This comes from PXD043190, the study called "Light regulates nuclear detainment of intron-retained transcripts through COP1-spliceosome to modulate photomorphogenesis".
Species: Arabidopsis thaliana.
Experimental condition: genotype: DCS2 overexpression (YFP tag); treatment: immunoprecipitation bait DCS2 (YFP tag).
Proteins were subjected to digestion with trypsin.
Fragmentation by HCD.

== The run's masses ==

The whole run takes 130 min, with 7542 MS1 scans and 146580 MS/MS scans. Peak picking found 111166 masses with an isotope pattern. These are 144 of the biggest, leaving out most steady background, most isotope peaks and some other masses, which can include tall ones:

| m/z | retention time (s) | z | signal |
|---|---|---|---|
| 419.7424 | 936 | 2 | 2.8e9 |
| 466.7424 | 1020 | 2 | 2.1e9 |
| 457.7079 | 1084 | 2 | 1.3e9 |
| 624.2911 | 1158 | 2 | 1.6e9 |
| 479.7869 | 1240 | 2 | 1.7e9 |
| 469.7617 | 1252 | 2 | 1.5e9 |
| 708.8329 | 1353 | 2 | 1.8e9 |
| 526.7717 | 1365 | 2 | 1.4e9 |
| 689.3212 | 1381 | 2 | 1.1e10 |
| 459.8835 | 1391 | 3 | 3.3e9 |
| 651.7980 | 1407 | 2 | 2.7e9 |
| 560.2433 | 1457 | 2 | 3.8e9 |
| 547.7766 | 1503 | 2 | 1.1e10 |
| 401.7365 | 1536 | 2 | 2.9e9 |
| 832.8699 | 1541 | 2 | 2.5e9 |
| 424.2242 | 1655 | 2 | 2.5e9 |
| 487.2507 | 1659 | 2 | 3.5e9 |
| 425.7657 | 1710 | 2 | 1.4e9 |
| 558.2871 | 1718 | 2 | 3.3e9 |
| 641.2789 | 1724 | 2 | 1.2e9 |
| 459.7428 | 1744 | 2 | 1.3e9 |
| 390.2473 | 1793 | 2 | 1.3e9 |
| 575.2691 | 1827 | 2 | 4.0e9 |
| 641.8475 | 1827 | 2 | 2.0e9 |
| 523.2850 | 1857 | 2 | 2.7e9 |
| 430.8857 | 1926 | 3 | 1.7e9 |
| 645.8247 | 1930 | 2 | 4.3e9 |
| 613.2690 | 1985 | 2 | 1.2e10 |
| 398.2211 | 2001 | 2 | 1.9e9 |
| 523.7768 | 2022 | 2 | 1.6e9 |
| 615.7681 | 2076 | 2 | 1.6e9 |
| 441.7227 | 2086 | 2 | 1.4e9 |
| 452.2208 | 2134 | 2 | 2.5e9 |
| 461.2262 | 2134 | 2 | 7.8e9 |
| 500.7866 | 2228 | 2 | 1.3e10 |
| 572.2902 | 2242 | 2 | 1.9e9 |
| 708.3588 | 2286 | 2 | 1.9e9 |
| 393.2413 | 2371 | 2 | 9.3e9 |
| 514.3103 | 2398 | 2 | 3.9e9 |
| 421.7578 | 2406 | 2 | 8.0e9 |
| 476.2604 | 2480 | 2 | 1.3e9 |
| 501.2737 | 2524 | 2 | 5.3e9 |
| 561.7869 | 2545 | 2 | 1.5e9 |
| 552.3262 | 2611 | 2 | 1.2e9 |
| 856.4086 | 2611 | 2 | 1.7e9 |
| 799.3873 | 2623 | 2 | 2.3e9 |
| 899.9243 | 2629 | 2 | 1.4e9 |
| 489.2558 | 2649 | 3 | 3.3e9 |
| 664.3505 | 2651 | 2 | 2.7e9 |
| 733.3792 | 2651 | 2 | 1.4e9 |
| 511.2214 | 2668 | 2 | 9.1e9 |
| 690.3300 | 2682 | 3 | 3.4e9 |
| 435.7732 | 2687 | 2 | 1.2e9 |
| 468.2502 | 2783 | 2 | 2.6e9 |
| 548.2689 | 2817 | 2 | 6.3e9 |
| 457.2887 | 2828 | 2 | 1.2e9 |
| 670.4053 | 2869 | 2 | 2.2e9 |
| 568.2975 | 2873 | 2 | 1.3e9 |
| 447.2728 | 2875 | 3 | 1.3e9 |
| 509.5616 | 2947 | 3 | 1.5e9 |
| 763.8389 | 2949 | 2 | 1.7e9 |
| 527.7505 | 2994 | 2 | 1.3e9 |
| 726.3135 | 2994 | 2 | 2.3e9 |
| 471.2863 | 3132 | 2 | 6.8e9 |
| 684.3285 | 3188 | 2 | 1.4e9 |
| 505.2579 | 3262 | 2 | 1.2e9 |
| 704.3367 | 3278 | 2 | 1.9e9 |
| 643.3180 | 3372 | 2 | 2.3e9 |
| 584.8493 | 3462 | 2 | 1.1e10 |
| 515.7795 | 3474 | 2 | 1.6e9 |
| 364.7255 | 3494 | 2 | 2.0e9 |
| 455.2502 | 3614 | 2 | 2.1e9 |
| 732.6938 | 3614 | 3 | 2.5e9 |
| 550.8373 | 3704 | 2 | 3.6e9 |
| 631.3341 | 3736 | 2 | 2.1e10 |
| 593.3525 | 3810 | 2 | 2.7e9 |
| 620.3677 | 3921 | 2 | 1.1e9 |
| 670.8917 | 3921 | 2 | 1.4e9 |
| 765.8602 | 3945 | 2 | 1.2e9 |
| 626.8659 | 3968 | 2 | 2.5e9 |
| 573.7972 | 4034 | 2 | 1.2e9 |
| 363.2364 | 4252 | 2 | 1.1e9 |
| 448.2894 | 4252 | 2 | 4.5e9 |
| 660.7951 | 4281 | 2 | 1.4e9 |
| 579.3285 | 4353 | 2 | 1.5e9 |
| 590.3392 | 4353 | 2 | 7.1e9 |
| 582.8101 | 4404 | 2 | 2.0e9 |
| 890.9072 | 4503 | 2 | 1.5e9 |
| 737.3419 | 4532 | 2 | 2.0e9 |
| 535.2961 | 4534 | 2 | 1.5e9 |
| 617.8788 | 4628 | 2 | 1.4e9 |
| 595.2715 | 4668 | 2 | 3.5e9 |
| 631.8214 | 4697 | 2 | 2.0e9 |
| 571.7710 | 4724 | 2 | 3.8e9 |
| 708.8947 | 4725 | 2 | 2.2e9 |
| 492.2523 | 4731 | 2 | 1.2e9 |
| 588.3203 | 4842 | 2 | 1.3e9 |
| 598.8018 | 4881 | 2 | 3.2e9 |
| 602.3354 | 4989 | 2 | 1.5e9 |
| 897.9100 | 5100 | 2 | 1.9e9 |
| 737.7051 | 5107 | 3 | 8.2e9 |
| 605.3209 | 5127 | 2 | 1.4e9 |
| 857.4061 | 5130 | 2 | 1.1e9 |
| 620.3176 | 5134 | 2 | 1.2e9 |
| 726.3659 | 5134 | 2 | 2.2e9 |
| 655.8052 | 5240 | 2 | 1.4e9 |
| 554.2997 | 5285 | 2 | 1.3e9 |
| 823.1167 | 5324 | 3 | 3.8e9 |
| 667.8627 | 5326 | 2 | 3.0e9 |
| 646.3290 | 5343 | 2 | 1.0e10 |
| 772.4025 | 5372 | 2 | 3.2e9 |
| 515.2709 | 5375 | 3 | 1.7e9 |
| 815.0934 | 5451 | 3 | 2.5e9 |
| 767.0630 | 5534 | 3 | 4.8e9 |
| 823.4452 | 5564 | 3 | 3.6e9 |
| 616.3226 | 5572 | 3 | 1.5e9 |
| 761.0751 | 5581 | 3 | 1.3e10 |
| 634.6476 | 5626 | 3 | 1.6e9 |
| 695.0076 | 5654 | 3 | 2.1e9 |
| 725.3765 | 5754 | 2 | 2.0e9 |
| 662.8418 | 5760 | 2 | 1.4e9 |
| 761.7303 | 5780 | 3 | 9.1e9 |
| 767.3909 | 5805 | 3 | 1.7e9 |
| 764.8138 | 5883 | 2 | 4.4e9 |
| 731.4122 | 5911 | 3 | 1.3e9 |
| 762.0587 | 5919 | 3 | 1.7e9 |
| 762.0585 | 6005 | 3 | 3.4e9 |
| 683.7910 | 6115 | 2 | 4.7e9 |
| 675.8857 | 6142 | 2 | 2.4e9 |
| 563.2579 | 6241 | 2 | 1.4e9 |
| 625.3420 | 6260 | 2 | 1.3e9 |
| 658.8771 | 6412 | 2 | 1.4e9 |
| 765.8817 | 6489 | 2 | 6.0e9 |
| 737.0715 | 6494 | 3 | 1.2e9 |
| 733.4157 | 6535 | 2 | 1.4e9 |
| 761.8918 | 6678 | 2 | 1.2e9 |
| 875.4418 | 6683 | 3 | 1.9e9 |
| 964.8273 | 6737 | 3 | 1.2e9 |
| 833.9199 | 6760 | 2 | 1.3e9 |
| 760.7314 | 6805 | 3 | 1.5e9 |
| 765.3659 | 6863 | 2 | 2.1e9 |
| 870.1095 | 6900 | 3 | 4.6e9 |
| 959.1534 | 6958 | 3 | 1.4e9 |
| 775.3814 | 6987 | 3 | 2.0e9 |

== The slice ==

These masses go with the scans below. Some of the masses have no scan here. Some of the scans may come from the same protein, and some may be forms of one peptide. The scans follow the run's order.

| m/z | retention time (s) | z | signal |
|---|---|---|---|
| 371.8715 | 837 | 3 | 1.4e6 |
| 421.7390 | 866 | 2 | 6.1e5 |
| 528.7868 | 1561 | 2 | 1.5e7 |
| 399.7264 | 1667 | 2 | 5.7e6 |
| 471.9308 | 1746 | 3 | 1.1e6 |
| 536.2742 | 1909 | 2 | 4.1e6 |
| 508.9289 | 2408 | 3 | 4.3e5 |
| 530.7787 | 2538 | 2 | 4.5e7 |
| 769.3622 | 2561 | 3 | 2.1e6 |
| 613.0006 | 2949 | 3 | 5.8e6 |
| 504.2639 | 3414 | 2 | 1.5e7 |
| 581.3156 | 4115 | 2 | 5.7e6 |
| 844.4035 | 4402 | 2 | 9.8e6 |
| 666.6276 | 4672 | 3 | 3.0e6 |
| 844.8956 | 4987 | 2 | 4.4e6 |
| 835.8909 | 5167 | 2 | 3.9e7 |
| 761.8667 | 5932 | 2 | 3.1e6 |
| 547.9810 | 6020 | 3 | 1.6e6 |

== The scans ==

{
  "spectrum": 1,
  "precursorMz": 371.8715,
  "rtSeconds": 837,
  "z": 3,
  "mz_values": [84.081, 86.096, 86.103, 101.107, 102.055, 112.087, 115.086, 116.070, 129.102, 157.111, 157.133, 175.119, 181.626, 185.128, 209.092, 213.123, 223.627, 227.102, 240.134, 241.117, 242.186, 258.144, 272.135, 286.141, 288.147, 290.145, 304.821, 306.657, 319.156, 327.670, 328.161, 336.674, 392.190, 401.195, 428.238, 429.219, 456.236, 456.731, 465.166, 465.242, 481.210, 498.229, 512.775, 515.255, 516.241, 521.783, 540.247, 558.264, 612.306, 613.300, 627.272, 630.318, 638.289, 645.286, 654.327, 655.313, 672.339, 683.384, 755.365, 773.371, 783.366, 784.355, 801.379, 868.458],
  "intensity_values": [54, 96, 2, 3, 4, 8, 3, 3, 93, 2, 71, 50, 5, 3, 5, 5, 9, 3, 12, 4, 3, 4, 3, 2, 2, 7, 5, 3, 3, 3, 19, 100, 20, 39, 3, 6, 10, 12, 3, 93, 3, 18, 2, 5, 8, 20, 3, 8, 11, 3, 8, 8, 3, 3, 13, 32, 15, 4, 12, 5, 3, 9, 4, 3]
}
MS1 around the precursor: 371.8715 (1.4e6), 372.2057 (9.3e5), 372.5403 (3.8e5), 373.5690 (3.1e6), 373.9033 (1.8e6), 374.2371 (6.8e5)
Annotation: 175.119 -> y1 +R, 290.145 -> y2 +D, 223.627 -> y3++ +R, 288.147 -> y4++ +E, 672.339 -> y5 +P, 336.674 -> y5++, 801.379 -> y6 +E, 401.195 -> y6++, 465.242 -> y7++ +K, 521.783 -> y8++ +L, 185.128 -> b2 +AL, 272.135 -> y2-H2O, 428.238 -> y3-H2O, 429.219 -> y3-NH3, 558.264 -> y4-NH3, 654.327 -> y5-H2O, 655.313 -> y5-NH3, 327.670 -> y5-H2O++, 328.161 -> y5-NH3++, 783.366 -> y6-H2O, 784.355 -> y6-NH3, 392.190 -> y6-H2O++, 456.236 -> y7-H2O++, 456.731 -> y7-NH3++, 512.775 -> y8-H2O++, 213.123 -> b4-NH3++, 157.133 -> a2, 209.092 -> int(EP-H2O), 227.102 -> int(EP), 240.134 -> int(KE-H2O), 242.186 -> int(LK), 258.144 -> int(KE), 498.229 -> int(PERD), 84.081 -> K-NH3 immonium, 86.096 -> L/I immonium, 101.107 -> K immonium, 102.055 -> E immonium, 112.087 -> R-NH3 immonium
First choice: ALKEPERDR
How sure: very high, 99%
Other contenders: -

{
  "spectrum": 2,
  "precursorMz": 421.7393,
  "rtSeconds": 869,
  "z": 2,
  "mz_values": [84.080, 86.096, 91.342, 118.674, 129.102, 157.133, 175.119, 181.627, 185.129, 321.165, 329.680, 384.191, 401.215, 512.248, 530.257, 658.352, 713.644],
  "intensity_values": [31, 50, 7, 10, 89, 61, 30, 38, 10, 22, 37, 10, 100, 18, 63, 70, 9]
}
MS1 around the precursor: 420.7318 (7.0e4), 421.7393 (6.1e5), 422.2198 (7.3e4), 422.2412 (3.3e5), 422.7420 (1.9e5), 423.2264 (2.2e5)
Against scan 1, the neutral mass is about 271.13 Da lighter. The peaks in common include that scan's b2 and y1. Moved by the same mass, divided by the ion's charge: that scan's y5 to 401.215 (y3 here), y6 to 530.257 (y4 here), y7++ to 329.680 (y5++ here).
Annotation: 175.119 -> y1 +R, 401.215 -> y3 +PE, 530.257 -> y4 +E, 658.352 -> y5 +K, 329.680 -> y5++, 185.129 -> b2 +AL, 384.191 -> y3-NH3, 512.248 -> y4-H2O, 321.165 -> y5-NH3++, 157.133 -> a2, 84.080 -> K-NH3 immonium, 86.096 -> L/I immonium
First choice: ALKEPER
How sure: high, 95%
Other contenders: -

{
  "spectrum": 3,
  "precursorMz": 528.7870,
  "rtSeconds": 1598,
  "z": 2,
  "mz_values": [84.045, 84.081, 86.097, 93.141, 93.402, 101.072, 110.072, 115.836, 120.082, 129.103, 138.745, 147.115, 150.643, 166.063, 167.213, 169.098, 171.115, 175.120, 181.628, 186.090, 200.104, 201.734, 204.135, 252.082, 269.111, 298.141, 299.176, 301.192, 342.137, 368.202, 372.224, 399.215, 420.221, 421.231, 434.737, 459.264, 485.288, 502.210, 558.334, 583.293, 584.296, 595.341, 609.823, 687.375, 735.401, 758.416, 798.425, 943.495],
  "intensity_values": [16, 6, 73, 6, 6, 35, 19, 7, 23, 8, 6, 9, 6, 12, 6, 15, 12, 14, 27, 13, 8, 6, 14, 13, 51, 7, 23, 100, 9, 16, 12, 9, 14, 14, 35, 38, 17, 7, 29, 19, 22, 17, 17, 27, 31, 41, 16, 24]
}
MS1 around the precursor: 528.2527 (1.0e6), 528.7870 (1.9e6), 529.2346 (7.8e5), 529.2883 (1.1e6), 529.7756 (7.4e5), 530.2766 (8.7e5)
Annotation: 147.115 -> y1 +K, 204.135 -> y2 +G, 301.192 -> y3 +P, 372.224 -> y4 +A, 459.264 -> y5 +S, 558.334 -> y6 +V, 687.375 -> y7 +E, 758.416 -> y8 +A, 943.495 -> y10 +GQ, 171.115 -> b2 +LG, 299.176 -> b3 +Q, 129.103 -> y1-H2O, 434.737 -> y9-H2O++, 169.098 -> int(AP), 186.090 -> int(GQ), 200.104 -> int(QA), 84.045 -> E-H2O immonium, 84.081 -> K-NH3 immonium, 86.097 -> L/I immonium, 101.072 -> Q immonium
First choice: LGQAEVSAPGK
How sure: very high, 99%
Other contenders: -

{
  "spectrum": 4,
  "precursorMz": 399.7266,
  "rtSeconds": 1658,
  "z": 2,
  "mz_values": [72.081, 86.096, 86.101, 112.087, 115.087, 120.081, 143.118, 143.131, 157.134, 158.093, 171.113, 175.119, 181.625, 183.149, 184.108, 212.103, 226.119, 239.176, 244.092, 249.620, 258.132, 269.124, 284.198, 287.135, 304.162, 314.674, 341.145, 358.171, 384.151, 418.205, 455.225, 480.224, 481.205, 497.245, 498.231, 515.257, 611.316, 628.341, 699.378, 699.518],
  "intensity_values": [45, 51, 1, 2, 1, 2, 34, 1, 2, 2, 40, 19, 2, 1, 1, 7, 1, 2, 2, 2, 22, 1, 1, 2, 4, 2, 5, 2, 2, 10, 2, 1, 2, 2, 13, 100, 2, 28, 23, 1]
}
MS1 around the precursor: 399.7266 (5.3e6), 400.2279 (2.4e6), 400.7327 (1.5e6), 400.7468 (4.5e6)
Annotation: 175.119 -> y1 +R, 304.162 -> y2 +E, 418.205 -> y3 +N, 515.257 -> y4 +P, 258.132 -> y4++, 628.341 -> y5 +L, 314.674 -> y5++, 699.378 -> y6 +A, 171.113 -> b2 +VA, 284.198 -> b3 +L, 158.093 -> y1-NH3, 287.135 -> y2-NH3, 497.245 -> y4-H2O, 498.231 -> y4-NH3, 249.620 -> y4-NH3++, 611.316 -> y5-NH3, 143.118 -> a2, 184.108 -> int(PN-CO), 212.103 -> int(PN), 244.092 -> int(NE), 341.145 -> int(PNE), 72.081 -> V immonium, 86.096 -> L/I immonium, 112.087 -> R-NH3 immonium
First choice: VALPNER
How sure: very high, 99%
Other contenders: -

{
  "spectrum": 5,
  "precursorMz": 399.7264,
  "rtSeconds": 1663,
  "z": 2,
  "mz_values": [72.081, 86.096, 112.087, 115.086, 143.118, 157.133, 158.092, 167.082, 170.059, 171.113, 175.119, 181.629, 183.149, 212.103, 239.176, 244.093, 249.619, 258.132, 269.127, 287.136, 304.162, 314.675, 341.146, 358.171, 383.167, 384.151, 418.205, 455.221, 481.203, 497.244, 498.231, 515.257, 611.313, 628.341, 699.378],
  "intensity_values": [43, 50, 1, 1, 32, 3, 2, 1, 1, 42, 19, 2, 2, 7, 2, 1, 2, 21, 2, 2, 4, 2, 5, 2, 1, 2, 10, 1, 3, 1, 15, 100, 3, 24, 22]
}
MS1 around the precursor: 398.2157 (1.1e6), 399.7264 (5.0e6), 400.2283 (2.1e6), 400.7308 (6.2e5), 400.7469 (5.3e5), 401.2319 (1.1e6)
Same precursor as scan 4 and at about the same time. Shared peaks include that scan's y1, y2, y3, y4, y4++, y5, y5++ and y6.
Annotation: 175.119 -> y1 +R, 304.162 -> y2 +E, 418.205 -> y3 +N, 515.257 -> y4 +P, 258.132 -> y4++, 628.341 -> y5 +L, 314.675 -> y5++, 699.378 -> y6 +A, 171.113 -> b2 +VA, 158.092 -> y1-NH3, 287.136 -> y2-NH3, 497.244 -> y4-H2O, 498.231 -> y4-NH3, 249.619 -> y4-NH3++, 611.313 -> y5-NH3, 143.118 -> a2, 212.103 -> int(PN), 244.093 -> int(NE), 341.146 -> int(PNE), 72.081 -> V immonium, 86.096 -> L/I immonium, 112.087 -> R-NH3 immonium
First choice: VALPNER
How sure: very high, 99%
Other contenders: -

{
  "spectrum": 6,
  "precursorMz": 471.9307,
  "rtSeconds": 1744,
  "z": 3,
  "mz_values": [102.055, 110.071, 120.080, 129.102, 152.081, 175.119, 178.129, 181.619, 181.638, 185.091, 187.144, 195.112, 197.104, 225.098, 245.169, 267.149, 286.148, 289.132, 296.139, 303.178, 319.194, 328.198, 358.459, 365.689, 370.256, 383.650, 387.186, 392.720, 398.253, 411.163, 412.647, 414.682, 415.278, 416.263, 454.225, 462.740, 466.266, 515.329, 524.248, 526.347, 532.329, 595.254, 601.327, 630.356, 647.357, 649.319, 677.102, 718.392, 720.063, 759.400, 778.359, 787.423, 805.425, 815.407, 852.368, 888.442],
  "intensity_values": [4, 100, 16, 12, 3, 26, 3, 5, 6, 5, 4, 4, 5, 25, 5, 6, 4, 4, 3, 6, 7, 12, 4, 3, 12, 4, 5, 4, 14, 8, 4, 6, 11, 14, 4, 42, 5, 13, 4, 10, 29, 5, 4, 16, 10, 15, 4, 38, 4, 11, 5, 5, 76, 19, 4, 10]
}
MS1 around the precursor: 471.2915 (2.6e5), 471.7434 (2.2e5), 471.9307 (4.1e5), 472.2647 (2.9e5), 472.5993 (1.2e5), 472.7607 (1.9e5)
Annotation: 175.119 -> y1 +R, 303.178 -> y2 +Q, 416.263 -> y3 +L, 515.329 -> y4 +V, 630.356 -> y5 +D, 759.400 -> y6 +E, 888.442 -> y7 +E, 398.253 -> b4, 526.347 -> b5 +K, 328.198 -> b6++ +E, 392.720 -> b7++ +E, 286.148 -> y2-NH3, 319.194 -> b6-H2O++, 370.256 -> a4, 387.186 -> int(KEE), 102.055 -> E immonium
First choice: RAGLKEEDVLQR
How sure: very high, 99%
Other contenders: -
Another precursor seems to contribute: HSADLLMR [z=2] - 225.098 -> b2, 411.163 -> b4, 524.248 -> b5, 532.329 -> y4, 647.357 -> y5, 718.392 -> y6, 805.425 -> y7

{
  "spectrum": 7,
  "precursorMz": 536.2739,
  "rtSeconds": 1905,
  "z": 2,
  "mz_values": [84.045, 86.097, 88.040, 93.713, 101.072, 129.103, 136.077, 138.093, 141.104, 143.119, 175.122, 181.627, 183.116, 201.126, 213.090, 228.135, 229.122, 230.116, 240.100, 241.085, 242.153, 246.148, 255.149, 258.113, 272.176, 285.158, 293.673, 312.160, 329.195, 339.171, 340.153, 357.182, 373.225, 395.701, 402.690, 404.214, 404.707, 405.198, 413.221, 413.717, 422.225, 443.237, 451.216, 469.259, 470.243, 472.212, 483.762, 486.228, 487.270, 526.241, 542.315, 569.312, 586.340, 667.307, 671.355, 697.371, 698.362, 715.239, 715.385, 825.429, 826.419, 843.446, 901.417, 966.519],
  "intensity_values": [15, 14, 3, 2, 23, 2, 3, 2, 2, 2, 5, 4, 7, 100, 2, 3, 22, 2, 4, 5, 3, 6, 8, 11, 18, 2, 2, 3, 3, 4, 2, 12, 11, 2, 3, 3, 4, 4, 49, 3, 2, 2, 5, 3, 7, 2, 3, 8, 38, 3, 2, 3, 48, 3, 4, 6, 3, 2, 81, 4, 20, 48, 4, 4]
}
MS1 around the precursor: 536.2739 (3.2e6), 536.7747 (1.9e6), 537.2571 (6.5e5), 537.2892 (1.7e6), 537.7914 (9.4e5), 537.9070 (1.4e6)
Annotation: 175.122 -> y1 +R, 272.176 -> y2 +P, 373.225 -> y3 +T, 487.270 -> y4 +N, 586.340 -> y5 +V, 293.673 -> y5++, 715.385 -> y6 +E, 843.446 -> y7 +Q, 422.225 -> y7++, 229.122 -> b2 +DL, 357.182 -> b3 +Q, 486.228 -> b4 +E, 255.149 -> y2-NH3, 469.259 -> y4-H2O, 470.243 -> y4-NH3, 569.312 -> y5-NH3, 285.158 -> y5-NH3++, 697.371 -> y6-H2O, 698.362 -> y6-NH3, 825.429 -> y7-H2O, 826.419 -> y7-NH3, 413.221 -> y7-H2O++, 413.717 -> y7-NH3++, 339.171 -> b3-H2O, 340.153 -> b3-NH3, 88.040 -> a1, 201.126 -> a2, 230.116 -> int(QE-CO), 240.100 -> int(QE-H2O), 242.153 -> int(LQ), 258.113 -> int(QE), 84.045 -> E-H2O immonium, 86.097 -> L/I immonium, 101.072 -> Q immonium
First choice: DLQEVNTPR
How sure: very high, 99%
Other contenders: -

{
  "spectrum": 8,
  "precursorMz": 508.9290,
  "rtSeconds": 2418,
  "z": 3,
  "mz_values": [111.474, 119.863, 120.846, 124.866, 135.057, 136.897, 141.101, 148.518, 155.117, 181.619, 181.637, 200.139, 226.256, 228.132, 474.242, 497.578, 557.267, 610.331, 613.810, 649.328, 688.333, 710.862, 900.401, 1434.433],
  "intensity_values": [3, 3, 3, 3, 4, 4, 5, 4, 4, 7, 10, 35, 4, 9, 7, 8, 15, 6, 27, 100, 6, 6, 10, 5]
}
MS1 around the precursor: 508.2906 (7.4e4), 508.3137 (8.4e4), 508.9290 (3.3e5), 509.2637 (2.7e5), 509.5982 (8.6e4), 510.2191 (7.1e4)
Annotation: 688.333 -> y6, 900.401 -> y8 +PD, 557.267 -> y10++ +GR, 613.810 -> y11++ +I, 649.328 -> y12++ +A, 228.132 -> b2 +NI, 200.139 -> a2
First choice: NIAIGRPDEATRPD
How sure: high, 90%
Other contenders: -

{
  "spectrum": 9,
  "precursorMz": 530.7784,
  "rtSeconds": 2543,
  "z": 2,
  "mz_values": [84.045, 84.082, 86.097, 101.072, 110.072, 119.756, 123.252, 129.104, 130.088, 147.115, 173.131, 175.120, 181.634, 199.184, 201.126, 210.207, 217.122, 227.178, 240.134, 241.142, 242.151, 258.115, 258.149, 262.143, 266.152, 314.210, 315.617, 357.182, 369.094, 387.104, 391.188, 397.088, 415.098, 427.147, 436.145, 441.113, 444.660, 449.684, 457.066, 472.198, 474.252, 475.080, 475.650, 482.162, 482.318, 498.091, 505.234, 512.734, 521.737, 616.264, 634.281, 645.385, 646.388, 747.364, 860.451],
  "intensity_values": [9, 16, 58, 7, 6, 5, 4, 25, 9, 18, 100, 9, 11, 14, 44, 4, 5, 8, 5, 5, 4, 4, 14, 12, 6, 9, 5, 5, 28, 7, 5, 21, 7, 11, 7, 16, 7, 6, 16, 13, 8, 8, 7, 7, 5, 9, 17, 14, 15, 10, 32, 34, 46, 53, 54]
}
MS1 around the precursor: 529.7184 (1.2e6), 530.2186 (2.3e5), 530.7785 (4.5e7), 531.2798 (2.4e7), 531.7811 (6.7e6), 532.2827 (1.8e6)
Annotation: 147.115 -> y1 +K, 262.143 -> y2 +D, 391.188 -> y3 +E, 505.234 -> y4 +N, 634.281 -> y5 +E, 747.364 -> y6 +L, 860.451 -> y7 +L, 201.126 -> b2 +SL, 314.210 -> b3 +L, 129.104 -> y1-H2O, 130.088 -> y1-NH3, 616.264 -> y5-H2O, 173.131 -> a2, 199.184 -> int(LL-CO), 227.178 -> int(LL), 357.182 -> int(LEN), 84.045 -> E-H2O immonium, 84.082 -> K-NH3 immonium, 86.097 -> L/I immonium
First choice: SLLLENEDK
How sure: very high, 99%
Other contenders: -

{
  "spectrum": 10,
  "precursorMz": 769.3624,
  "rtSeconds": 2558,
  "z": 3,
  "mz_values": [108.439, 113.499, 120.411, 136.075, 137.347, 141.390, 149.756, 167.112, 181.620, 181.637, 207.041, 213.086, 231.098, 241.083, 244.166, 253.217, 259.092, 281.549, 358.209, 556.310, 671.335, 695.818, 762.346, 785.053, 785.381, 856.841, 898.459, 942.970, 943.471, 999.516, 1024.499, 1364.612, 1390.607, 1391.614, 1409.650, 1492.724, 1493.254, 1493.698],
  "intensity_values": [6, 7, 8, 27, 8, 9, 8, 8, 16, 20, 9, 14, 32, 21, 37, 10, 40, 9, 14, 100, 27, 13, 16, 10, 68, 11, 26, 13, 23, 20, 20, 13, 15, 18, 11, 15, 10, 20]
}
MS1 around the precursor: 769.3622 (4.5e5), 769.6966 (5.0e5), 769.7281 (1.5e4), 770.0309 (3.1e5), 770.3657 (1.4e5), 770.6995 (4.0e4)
Annotation: 244.166 -> y2 +PK, 358.209 -> y3 +N, 556.310 -> y5 +PT, 671.335 -> y6 +D, 785.381 -> y7 +N, 898.459 -> y8 +I, 999.516 -> y9 +T, 942.970 -> y17++, 1024.499 -> y18++ +Y, 259.092 -> b2 +EE, 241.083 -> b2-H2O, 762.346 -> b6-H2O, 1390.607 -> b12-H2O, 695.818 -> b12-H2O++, 231.098 -> a2, 213.086 -> int(DP), 136.075 -> Y immonium, 943.471 -> y17++ iso1, 1391.614 -> b12-H2O iso1
First choice: EEYTTRPATEETINDPTNPK
How sure: high, 90%
Other contenders: -

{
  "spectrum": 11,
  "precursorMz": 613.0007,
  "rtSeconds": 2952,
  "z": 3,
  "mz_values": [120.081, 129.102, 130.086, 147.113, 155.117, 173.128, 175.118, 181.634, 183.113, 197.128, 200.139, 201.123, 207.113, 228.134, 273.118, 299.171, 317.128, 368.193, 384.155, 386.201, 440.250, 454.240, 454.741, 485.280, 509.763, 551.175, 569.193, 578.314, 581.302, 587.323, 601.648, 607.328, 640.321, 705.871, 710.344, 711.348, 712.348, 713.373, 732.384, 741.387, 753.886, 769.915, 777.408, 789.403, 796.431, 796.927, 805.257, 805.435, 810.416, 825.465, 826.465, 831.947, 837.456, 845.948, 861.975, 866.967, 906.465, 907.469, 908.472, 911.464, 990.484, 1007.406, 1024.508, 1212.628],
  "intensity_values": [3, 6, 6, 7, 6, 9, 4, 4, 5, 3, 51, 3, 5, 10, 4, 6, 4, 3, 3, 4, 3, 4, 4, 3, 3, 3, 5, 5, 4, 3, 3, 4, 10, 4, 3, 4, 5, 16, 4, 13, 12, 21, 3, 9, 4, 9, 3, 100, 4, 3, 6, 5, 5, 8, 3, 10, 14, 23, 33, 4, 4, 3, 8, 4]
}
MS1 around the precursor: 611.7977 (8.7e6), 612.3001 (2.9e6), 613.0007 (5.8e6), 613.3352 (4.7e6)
Compared with scan 8, this peptide measures about 312.22 Da heavier. Recurring here: scan 8's b2. Shifted by that mass, divided by the ion's charge: scan 8's y8 to 1212.628 (y11 here), y10++ to 713.373 (y13++ here), y11++ to 769.915 (y14++ here), y12++ to 805.435 (y15++ here).
Annotation: 147.113 -> y1 +K, 1212.628 -> y11, 713.373 -> y13++ +GR, 769.915 -> y14++ +I, 805.435 -> y15++ +A, 861.975 -> y16++ +I, 228.134 -> b2 +NI, 299.171 -> b3 +A, 837.456 -> b8, 753.886 -> b14++, 789.403 -> b15++ +A, 845.948 -> b16++ +L, 129.102 -> y1-H2O, 130.086 -> y1-NH3, 796.431 -> y15-H2O++, 796.927 -> y15-NH3++, 200.139 -> a2, 607.328 -> p-NH3+++
First choice: NIAIGRPDEATRPDALK
How sure: very high, 99%
Other contenders: -
Another precursor seems to contribute: MGQPVETAFSR [z=2] - 175.118 -> y1, 317.128 -> b3, 581.302 -> y5, 710.344 -> y6, 906.465 -> y8

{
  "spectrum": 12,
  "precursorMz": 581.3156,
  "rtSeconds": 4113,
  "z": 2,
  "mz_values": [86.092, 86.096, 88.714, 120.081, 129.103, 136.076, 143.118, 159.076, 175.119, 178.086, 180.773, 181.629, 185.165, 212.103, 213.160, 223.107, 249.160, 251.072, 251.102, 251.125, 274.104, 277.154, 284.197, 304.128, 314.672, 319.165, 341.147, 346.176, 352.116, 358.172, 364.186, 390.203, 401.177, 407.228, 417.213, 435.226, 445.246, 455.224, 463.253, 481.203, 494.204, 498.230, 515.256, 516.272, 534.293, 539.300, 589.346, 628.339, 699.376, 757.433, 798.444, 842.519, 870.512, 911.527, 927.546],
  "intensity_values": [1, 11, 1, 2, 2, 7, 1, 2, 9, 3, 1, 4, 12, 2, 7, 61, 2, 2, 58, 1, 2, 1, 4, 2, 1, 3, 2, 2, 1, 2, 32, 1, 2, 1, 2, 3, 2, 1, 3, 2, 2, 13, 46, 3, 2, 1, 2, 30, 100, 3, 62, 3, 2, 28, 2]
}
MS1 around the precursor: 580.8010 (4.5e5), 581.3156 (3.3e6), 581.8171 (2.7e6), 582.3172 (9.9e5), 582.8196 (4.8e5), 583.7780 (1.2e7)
Compared with scan 4, the neutral mass is about 363.18 Da heavier. Shared peaks include scan 4's y1, y4, y5, y5++ and y6. Shifted by that mass: scan 4's b2 to 534.293 (b5 here).
Annotation: 175.119 -> y1 +R, 515.256 -> y4 +PNE, 628.339 -> y5 +L, 314.672 -> y5++, 699.376 -> y6 +A, 798.444 -> y7 +V, 911.527 -> y8 +L, 251.102 -> b2 +SY, 364.186 -> b3 +L, 463.253 -> b4 +V, 534.293 -> b5 +A, 401.177 -> y3-NH3, 498.230 -> y4-NH3, 346.176 -> b3-H2O, 445.246 -> b4-H2O, 223.107 -> a2, 185.165 -> int(LV-CO), 212.103 -> int(PN), 213.160 -> int(LV), 249.160 -> int(YL-CO), 277.154 -> int(YL), 284.197 -> int(LVA), 341.147 -> int(PNE), 86.096 -> L/I immonium, 136.076 -> Y immonium
First choice: SYLVALPNER
How sure: very high, 99%
Other contenders: -

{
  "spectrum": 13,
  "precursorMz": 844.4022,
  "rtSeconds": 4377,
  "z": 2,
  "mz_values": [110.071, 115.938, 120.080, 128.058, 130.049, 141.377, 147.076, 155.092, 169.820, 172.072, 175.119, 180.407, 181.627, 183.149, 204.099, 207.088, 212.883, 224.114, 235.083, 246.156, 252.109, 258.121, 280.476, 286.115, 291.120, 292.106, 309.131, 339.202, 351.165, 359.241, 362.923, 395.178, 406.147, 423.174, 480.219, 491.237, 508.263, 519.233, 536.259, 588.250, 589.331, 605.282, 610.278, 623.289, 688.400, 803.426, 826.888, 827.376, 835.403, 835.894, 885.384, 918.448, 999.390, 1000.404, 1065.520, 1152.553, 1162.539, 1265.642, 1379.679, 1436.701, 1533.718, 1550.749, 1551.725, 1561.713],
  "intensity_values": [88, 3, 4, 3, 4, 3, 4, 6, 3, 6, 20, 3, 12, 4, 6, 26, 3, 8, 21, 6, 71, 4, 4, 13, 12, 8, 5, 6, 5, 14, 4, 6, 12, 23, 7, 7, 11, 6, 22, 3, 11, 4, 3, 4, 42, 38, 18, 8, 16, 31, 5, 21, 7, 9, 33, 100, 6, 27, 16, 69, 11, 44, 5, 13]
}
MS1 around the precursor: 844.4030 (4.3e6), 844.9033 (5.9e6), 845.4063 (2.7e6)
Annotation: 175.119 -> y1 +R, 246.156 -> y2 +A, 359.241 -> y3 +I, 589.331 -> y5 +TE, 688.400 -> y6 +V, 803.426 -> y7 +D, 918.448 -> y8 +D, 1065.520 -> y9 +F, 1152.553 -> y10 +S, 1265.642 -> y11 +I, 1379.679 -> y12 +N, 1436.701 -> y13 +G, 1550.749 -> y14 +N, 252.109 -> b2 +HN, 309.131 -> b3 +G, 423.174 -> b4 +N, 536.259 -> b5 +I, 623.289 -> b6 +S, 885.384 -> b8 +FD, 1000.404 -> b9 +D, 1533.718 -> y14-NH3, 235.083 -> b2-NH3, 291.120 -> b3-H2O, 292.106 -> b3-NH3, 406.147 -> b4-NH3, 519.233 -> b5-NH3, 605.282 -> b6-H2O, 224.114 -> a2, 395.178 -> a4, 508.263 -> a5, 835.403 -> p-H2O++, 835.894 -> p-NH3++, 172.072 -> int(NG), 286.115 -> int(NGN), 110.071 -> H immonium, 120.080 -> F immonium
First choice: HNGNISFDDVTEIAR
How sure: very high, 99%
Other contenders: -

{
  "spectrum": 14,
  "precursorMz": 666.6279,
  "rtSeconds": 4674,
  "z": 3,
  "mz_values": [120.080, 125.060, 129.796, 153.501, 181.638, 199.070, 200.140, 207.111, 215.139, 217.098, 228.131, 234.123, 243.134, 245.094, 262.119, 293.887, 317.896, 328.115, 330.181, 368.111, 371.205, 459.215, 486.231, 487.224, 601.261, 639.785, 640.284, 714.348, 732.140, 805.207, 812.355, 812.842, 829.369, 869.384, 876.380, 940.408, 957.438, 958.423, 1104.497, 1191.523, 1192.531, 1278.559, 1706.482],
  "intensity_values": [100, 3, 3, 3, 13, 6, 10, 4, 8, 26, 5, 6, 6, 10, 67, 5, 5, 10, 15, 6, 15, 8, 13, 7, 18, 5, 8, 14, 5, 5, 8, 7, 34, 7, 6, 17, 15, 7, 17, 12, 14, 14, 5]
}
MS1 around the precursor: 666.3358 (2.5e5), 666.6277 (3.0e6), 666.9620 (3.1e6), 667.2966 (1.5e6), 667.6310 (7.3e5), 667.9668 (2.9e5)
Annotation: 371.205 -> y3 +HSK, 486.231 -> y4 +D, 601.261 -> y5 +D, 714.348 -> y6 +L, 829.369 -> y7 +D, 957.438 -> y8 +Q, 1104.497 -> y9 +F, 1191.523 -> y10 +S, 1278.559 -> y11 +S, 639.785 -> y11++, 262.119 -> b2 +FN, 940.408 -> y8-NH3, 245.094 -> b2-NH3, 487.224 -> b4-NH3, 876.380 -> b8-H2O, 234.123 -> a2, 215.139 -> int(IE-CO), 243.134 -> int(IE), 120.080 -> F immonium, 640.284 -> y11++ iso1, 1192.531 -> y10 iso1
First choice: FNIEDTSSFQDLDDHSK
How sure: very high, 99%
Other contenders: -

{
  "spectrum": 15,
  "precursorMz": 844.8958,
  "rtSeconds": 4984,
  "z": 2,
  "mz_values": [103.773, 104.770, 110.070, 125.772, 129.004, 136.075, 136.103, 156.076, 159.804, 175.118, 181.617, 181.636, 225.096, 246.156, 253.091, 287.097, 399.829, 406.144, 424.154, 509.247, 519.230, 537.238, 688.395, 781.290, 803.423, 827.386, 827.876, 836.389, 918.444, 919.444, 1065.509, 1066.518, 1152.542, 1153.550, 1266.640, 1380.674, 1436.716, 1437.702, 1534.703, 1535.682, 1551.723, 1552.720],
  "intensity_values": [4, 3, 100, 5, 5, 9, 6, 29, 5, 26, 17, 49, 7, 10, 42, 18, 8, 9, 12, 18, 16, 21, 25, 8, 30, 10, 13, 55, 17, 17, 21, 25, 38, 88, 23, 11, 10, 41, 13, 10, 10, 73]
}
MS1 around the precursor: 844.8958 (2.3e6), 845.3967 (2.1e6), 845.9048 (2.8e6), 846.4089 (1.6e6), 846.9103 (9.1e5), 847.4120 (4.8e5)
Compared with scan 13, the neutral mass is about 0.99 Da heavier. Recurring here: scan 13's y1, y2, y6, y7, y8, y9, y10 and y13. Moved by the same mass: scan 13's b2 to 253.091, b4 to 424.154, b5 to 537.238, y14 to 1551.723.
Annotation: 175.118 -> y1 +R, 246.156 -> y2 +A, 688.395 -> y6, 803.423 -> y7 +D, 918.444 -> y8 +D, 1065.509 -> y9 +F, 1152.542 -> y10 +S, 1436.716 -> y13 +GNI, 1551.723 -> y14 +N(deam), 253.091 -> b2 +HN(deam), 424.154 -> b4 +GN, 537.238 -> b5 +I, 1534.703 -> y14-NH3, 406.144 -> b4-H2O, 519.230 -> b5-H2O, 225.096 -> a2, 509.247 -> a5, 836.389 -> p-NH3++, 287.097 -> int(N(deam)GN), 110.070 -> H immonium, 919.444 -> y8 iso1, 1066.518 -> y9 iso1
First choice: HN(deam)GNISFDDVTEIAR
How sure: very high, 99%
Other contenders: -

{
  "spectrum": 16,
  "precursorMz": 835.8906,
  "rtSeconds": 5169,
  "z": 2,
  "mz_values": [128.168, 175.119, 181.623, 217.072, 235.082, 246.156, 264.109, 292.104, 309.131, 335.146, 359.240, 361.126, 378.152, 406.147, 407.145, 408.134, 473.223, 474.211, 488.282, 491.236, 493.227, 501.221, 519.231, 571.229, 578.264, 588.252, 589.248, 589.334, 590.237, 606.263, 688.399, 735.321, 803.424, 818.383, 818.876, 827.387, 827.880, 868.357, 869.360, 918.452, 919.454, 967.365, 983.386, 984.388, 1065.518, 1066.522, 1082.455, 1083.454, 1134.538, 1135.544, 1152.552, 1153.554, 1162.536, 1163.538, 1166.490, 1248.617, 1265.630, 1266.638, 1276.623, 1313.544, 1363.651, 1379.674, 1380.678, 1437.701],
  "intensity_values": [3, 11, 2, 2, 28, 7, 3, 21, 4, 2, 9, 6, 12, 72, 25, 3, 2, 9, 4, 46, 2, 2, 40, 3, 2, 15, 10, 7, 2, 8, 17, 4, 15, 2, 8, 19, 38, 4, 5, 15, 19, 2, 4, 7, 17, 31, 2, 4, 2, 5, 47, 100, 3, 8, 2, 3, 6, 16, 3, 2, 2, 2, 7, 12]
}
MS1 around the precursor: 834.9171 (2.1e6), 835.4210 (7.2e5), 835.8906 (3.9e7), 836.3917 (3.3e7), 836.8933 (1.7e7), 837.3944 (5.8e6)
Against scan 13, this peptide measures about 17.02 Da lighter. The peaks in common include scan 13's y5, y6, y7, y8, y9, y10, y11 and y12. Shifted by that mass: that scan's b2 to 235.082, b3 to 292.104, b4 to 406.147, b5 to 519.231, b6 to 606.263.
Annotation: 175.119 -> y1 +R, 246.156 -> y2 +A, 359.240 -> y3 +I, 488.282 -> y4 +E, 589.334 -> y5 +T, 688.399 -> y6 +V, 803.424 -> y7 +D, 918.452 -> y8 +D, 1065.518 -> y9 +F, 1152.552 -> y10 +S, 1265.630 -> y11 +I, 1379.674 -> y12 +N, 235.082 -> b2 +HN(-nh3), 292.104 -> b3 +G, 406.147 -> b4 +N, 519.231 -> b5 +I, 606.263 -> b6 +S, 868.357 -> b8 +FD, 983.386 -> b9 +D, 1082.455 -> b10 +V, 1134.538 -> y10-H2O, 1248.617 -> y11-NH3, 217.072 -> b2-H2O, 501.221 -> b5-H2O, 588.252 -> b6-H2O, 735.321 -> b7-H2O, 264.109 -> a3, 378.152 -> a4, 491.236 -> a5, 578.264 -> a6
First choice: HN(-nh3)GNISFDDVTEIAR
How sure: moderate, 70%
Other contenders: other (very low, 30%)

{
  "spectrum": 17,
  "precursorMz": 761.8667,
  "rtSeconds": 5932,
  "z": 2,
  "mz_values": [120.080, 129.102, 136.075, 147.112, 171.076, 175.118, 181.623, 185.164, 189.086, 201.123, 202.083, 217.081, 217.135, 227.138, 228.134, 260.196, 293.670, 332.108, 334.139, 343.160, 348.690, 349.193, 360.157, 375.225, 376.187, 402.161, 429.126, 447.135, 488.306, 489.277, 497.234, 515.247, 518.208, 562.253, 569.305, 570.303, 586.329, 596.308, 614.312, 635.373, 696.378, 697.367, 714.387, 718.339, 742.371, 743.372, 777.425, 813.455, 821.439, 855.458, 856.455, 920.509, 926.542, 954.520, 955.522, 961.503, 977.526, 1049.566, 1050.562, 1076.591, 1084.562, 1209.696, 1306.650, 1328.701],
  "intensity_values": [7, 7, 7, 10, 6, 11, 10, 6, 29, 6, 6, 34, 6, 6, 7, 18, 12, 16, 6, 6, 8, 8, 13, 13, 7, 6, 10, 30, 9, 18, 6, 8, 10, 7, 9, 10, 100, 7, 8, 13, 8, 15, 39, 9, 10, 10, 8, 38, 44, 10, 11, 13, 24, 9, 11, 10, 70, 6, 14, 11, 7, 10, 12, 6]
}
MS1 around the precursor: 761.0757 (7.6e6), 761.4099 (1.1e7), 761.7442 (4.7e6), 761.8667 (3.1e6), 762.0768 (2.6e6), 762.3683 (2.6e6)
Annotation: 147.112 -> y1 +K, 260.196 -> y2 +L, 375.225 -> y3 +D, 488.306 -> y4 +L, 635.373 -> y5 +F, 821.439 -> y7 +GE, 920.509 -> y8 +V, 977.526 -> y9 +G, 1076.591 -> y10 +V, 596.308 -> y11++ +D, 1306.650 -> y12 +D, 217.081 -> b2 +SE, 332.108 -> b3 +D, 447.135 -> b4 +D, 129.102 -> y1-H2O, 429.126 -> b4-H2O, 189.086 -> a2, 334.139 -> int(GEF), 343.160 -> int(GVGE), 376.187 -> int(FLD), 120.080 -> F immonium
First choice: SEDDVGVGEFLDLK
How sure: very high, 99%
Other contenders: -

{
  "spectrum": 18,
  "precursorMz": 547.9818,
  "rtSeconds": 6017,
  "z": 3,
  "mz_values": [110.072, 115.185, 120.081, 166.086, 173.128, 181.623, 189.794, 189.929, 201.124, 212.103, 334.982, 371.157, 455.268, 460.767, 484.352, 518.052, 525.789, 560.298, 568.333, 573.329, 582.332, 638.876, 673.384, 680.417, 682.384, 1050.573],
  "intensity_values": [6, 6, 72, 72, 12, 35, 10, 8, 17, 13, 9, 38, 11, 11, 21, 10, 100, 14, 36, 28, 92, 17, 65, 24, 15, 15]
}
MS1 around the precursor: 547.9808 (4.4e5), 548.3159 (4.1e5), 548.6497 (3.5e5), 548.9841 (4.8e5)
Annotation: 166.086 -> y1 +F, 680.417 -> b6, 1050.573 -> b10, 525.789 -> b10++, 582.332 -> b11++ +I, 638.876 -> b12++ +I, 682.384 -> b13++ +S, 573.329 -> b11-H2O++, 673.384 -> b13-H2O++, 173.128 -> int(IS-CO), 201.124 -> int(IS), 371.157 -> int(PGTD), 120.081 -> F immonium
First choice: RGQKPLPGTDIISLF
How sure: high, 90%
Other contenders: -

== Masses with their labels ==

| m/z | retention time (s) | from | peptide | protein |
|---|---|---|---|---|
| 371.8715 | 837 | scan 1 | ALKEPERDR | RPL12A (or a close relative) |
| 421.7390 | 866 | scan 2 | ALKEPER | RPL12A (or a close relative) |
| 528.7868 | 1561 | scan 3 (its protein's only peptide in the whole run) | LGQAEVSAPGK | OSCA2.4 (rests on one peptide) |
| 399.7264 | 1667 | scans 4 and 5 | VALPNER | AT4g30010/F6G3_40 (Q9SZV4) |
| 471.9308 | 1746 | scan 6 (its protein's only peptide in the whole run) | RAGLKEEDVLQR | SYCO (rests on one peptide) |
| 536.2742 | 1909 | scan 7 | DLQEVNTPR | TPLATE |
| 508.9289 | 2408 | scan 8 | NIAIGRPDEATRPD | TIP1-1 |
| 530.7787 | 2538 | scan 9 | SLLLENEDK | DPE2 |
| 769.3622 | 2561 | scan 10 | EEYTTRPATEETINDPTNPK | DPE2 |
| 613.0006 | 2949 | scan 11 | NIAIGRPDEATRPDALK | TIP1-1 |
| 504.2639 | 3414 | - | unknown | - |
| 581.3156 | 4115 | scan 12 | SYLVALPNER | AT4g30010/F6G3_40 (Q9SZV4) |
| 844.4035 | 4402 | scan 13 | HNGNISFDDVTEIAR | RPL12A (or a close relative) |
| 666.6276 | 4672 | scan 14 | FNIEDTSSFQDLDDHSK | DPE2 |
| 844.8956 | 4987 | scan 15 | HN(deam)GNISFDDVTEIAR | RPL12A (or a close relative) |
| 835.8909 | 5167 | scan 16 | HN(-nh3)GNISFDDVTEIAR (uncertain) | RPL12A (or a close relative), if the peptide is right |
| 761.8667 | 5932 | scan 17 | SEDDVGVGEFLDLK | DPE2 |
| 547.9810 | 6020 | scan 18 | RGQKPLPGTDIISLF | TPLATE |

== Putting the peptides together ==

- Scans 1, 2, 13 and 15: 3 peptides of Large ribosomal subunit protein uL11z (RPL12A, P50883). These scans cover residues 85-93 and 101-115 of its 166 residues. Each could also come from a close relative. Scan 16 may belong here too.
- Scans 4, 5 and 12: 2 peptides of AT4g30010/F6G3_40 (At4g30010, Q9SZV4). These scans cover residues 66-75 of its 90 residues.
- Scans 7 and 18: 2 peptides of Protein TPLATE (TPLATE, F4J8D3). These scans cover residues 422-436 and 574-582 of its 1176 residues.
- Scans 8 and 11: 2 peptides of Aquaporin TIP1-1 (TIP1-1, P25818). These scans cover residues 5-21 of its 251 residues.
- Scans 9, 10, 14 and 17: 4 peptides of 4-alpha-glucanotransferase DPE2 (DPE2, Q8RXD9). These scans cover residues 282-295, 665-673, 701-717 and 875-894 of its 955 residues.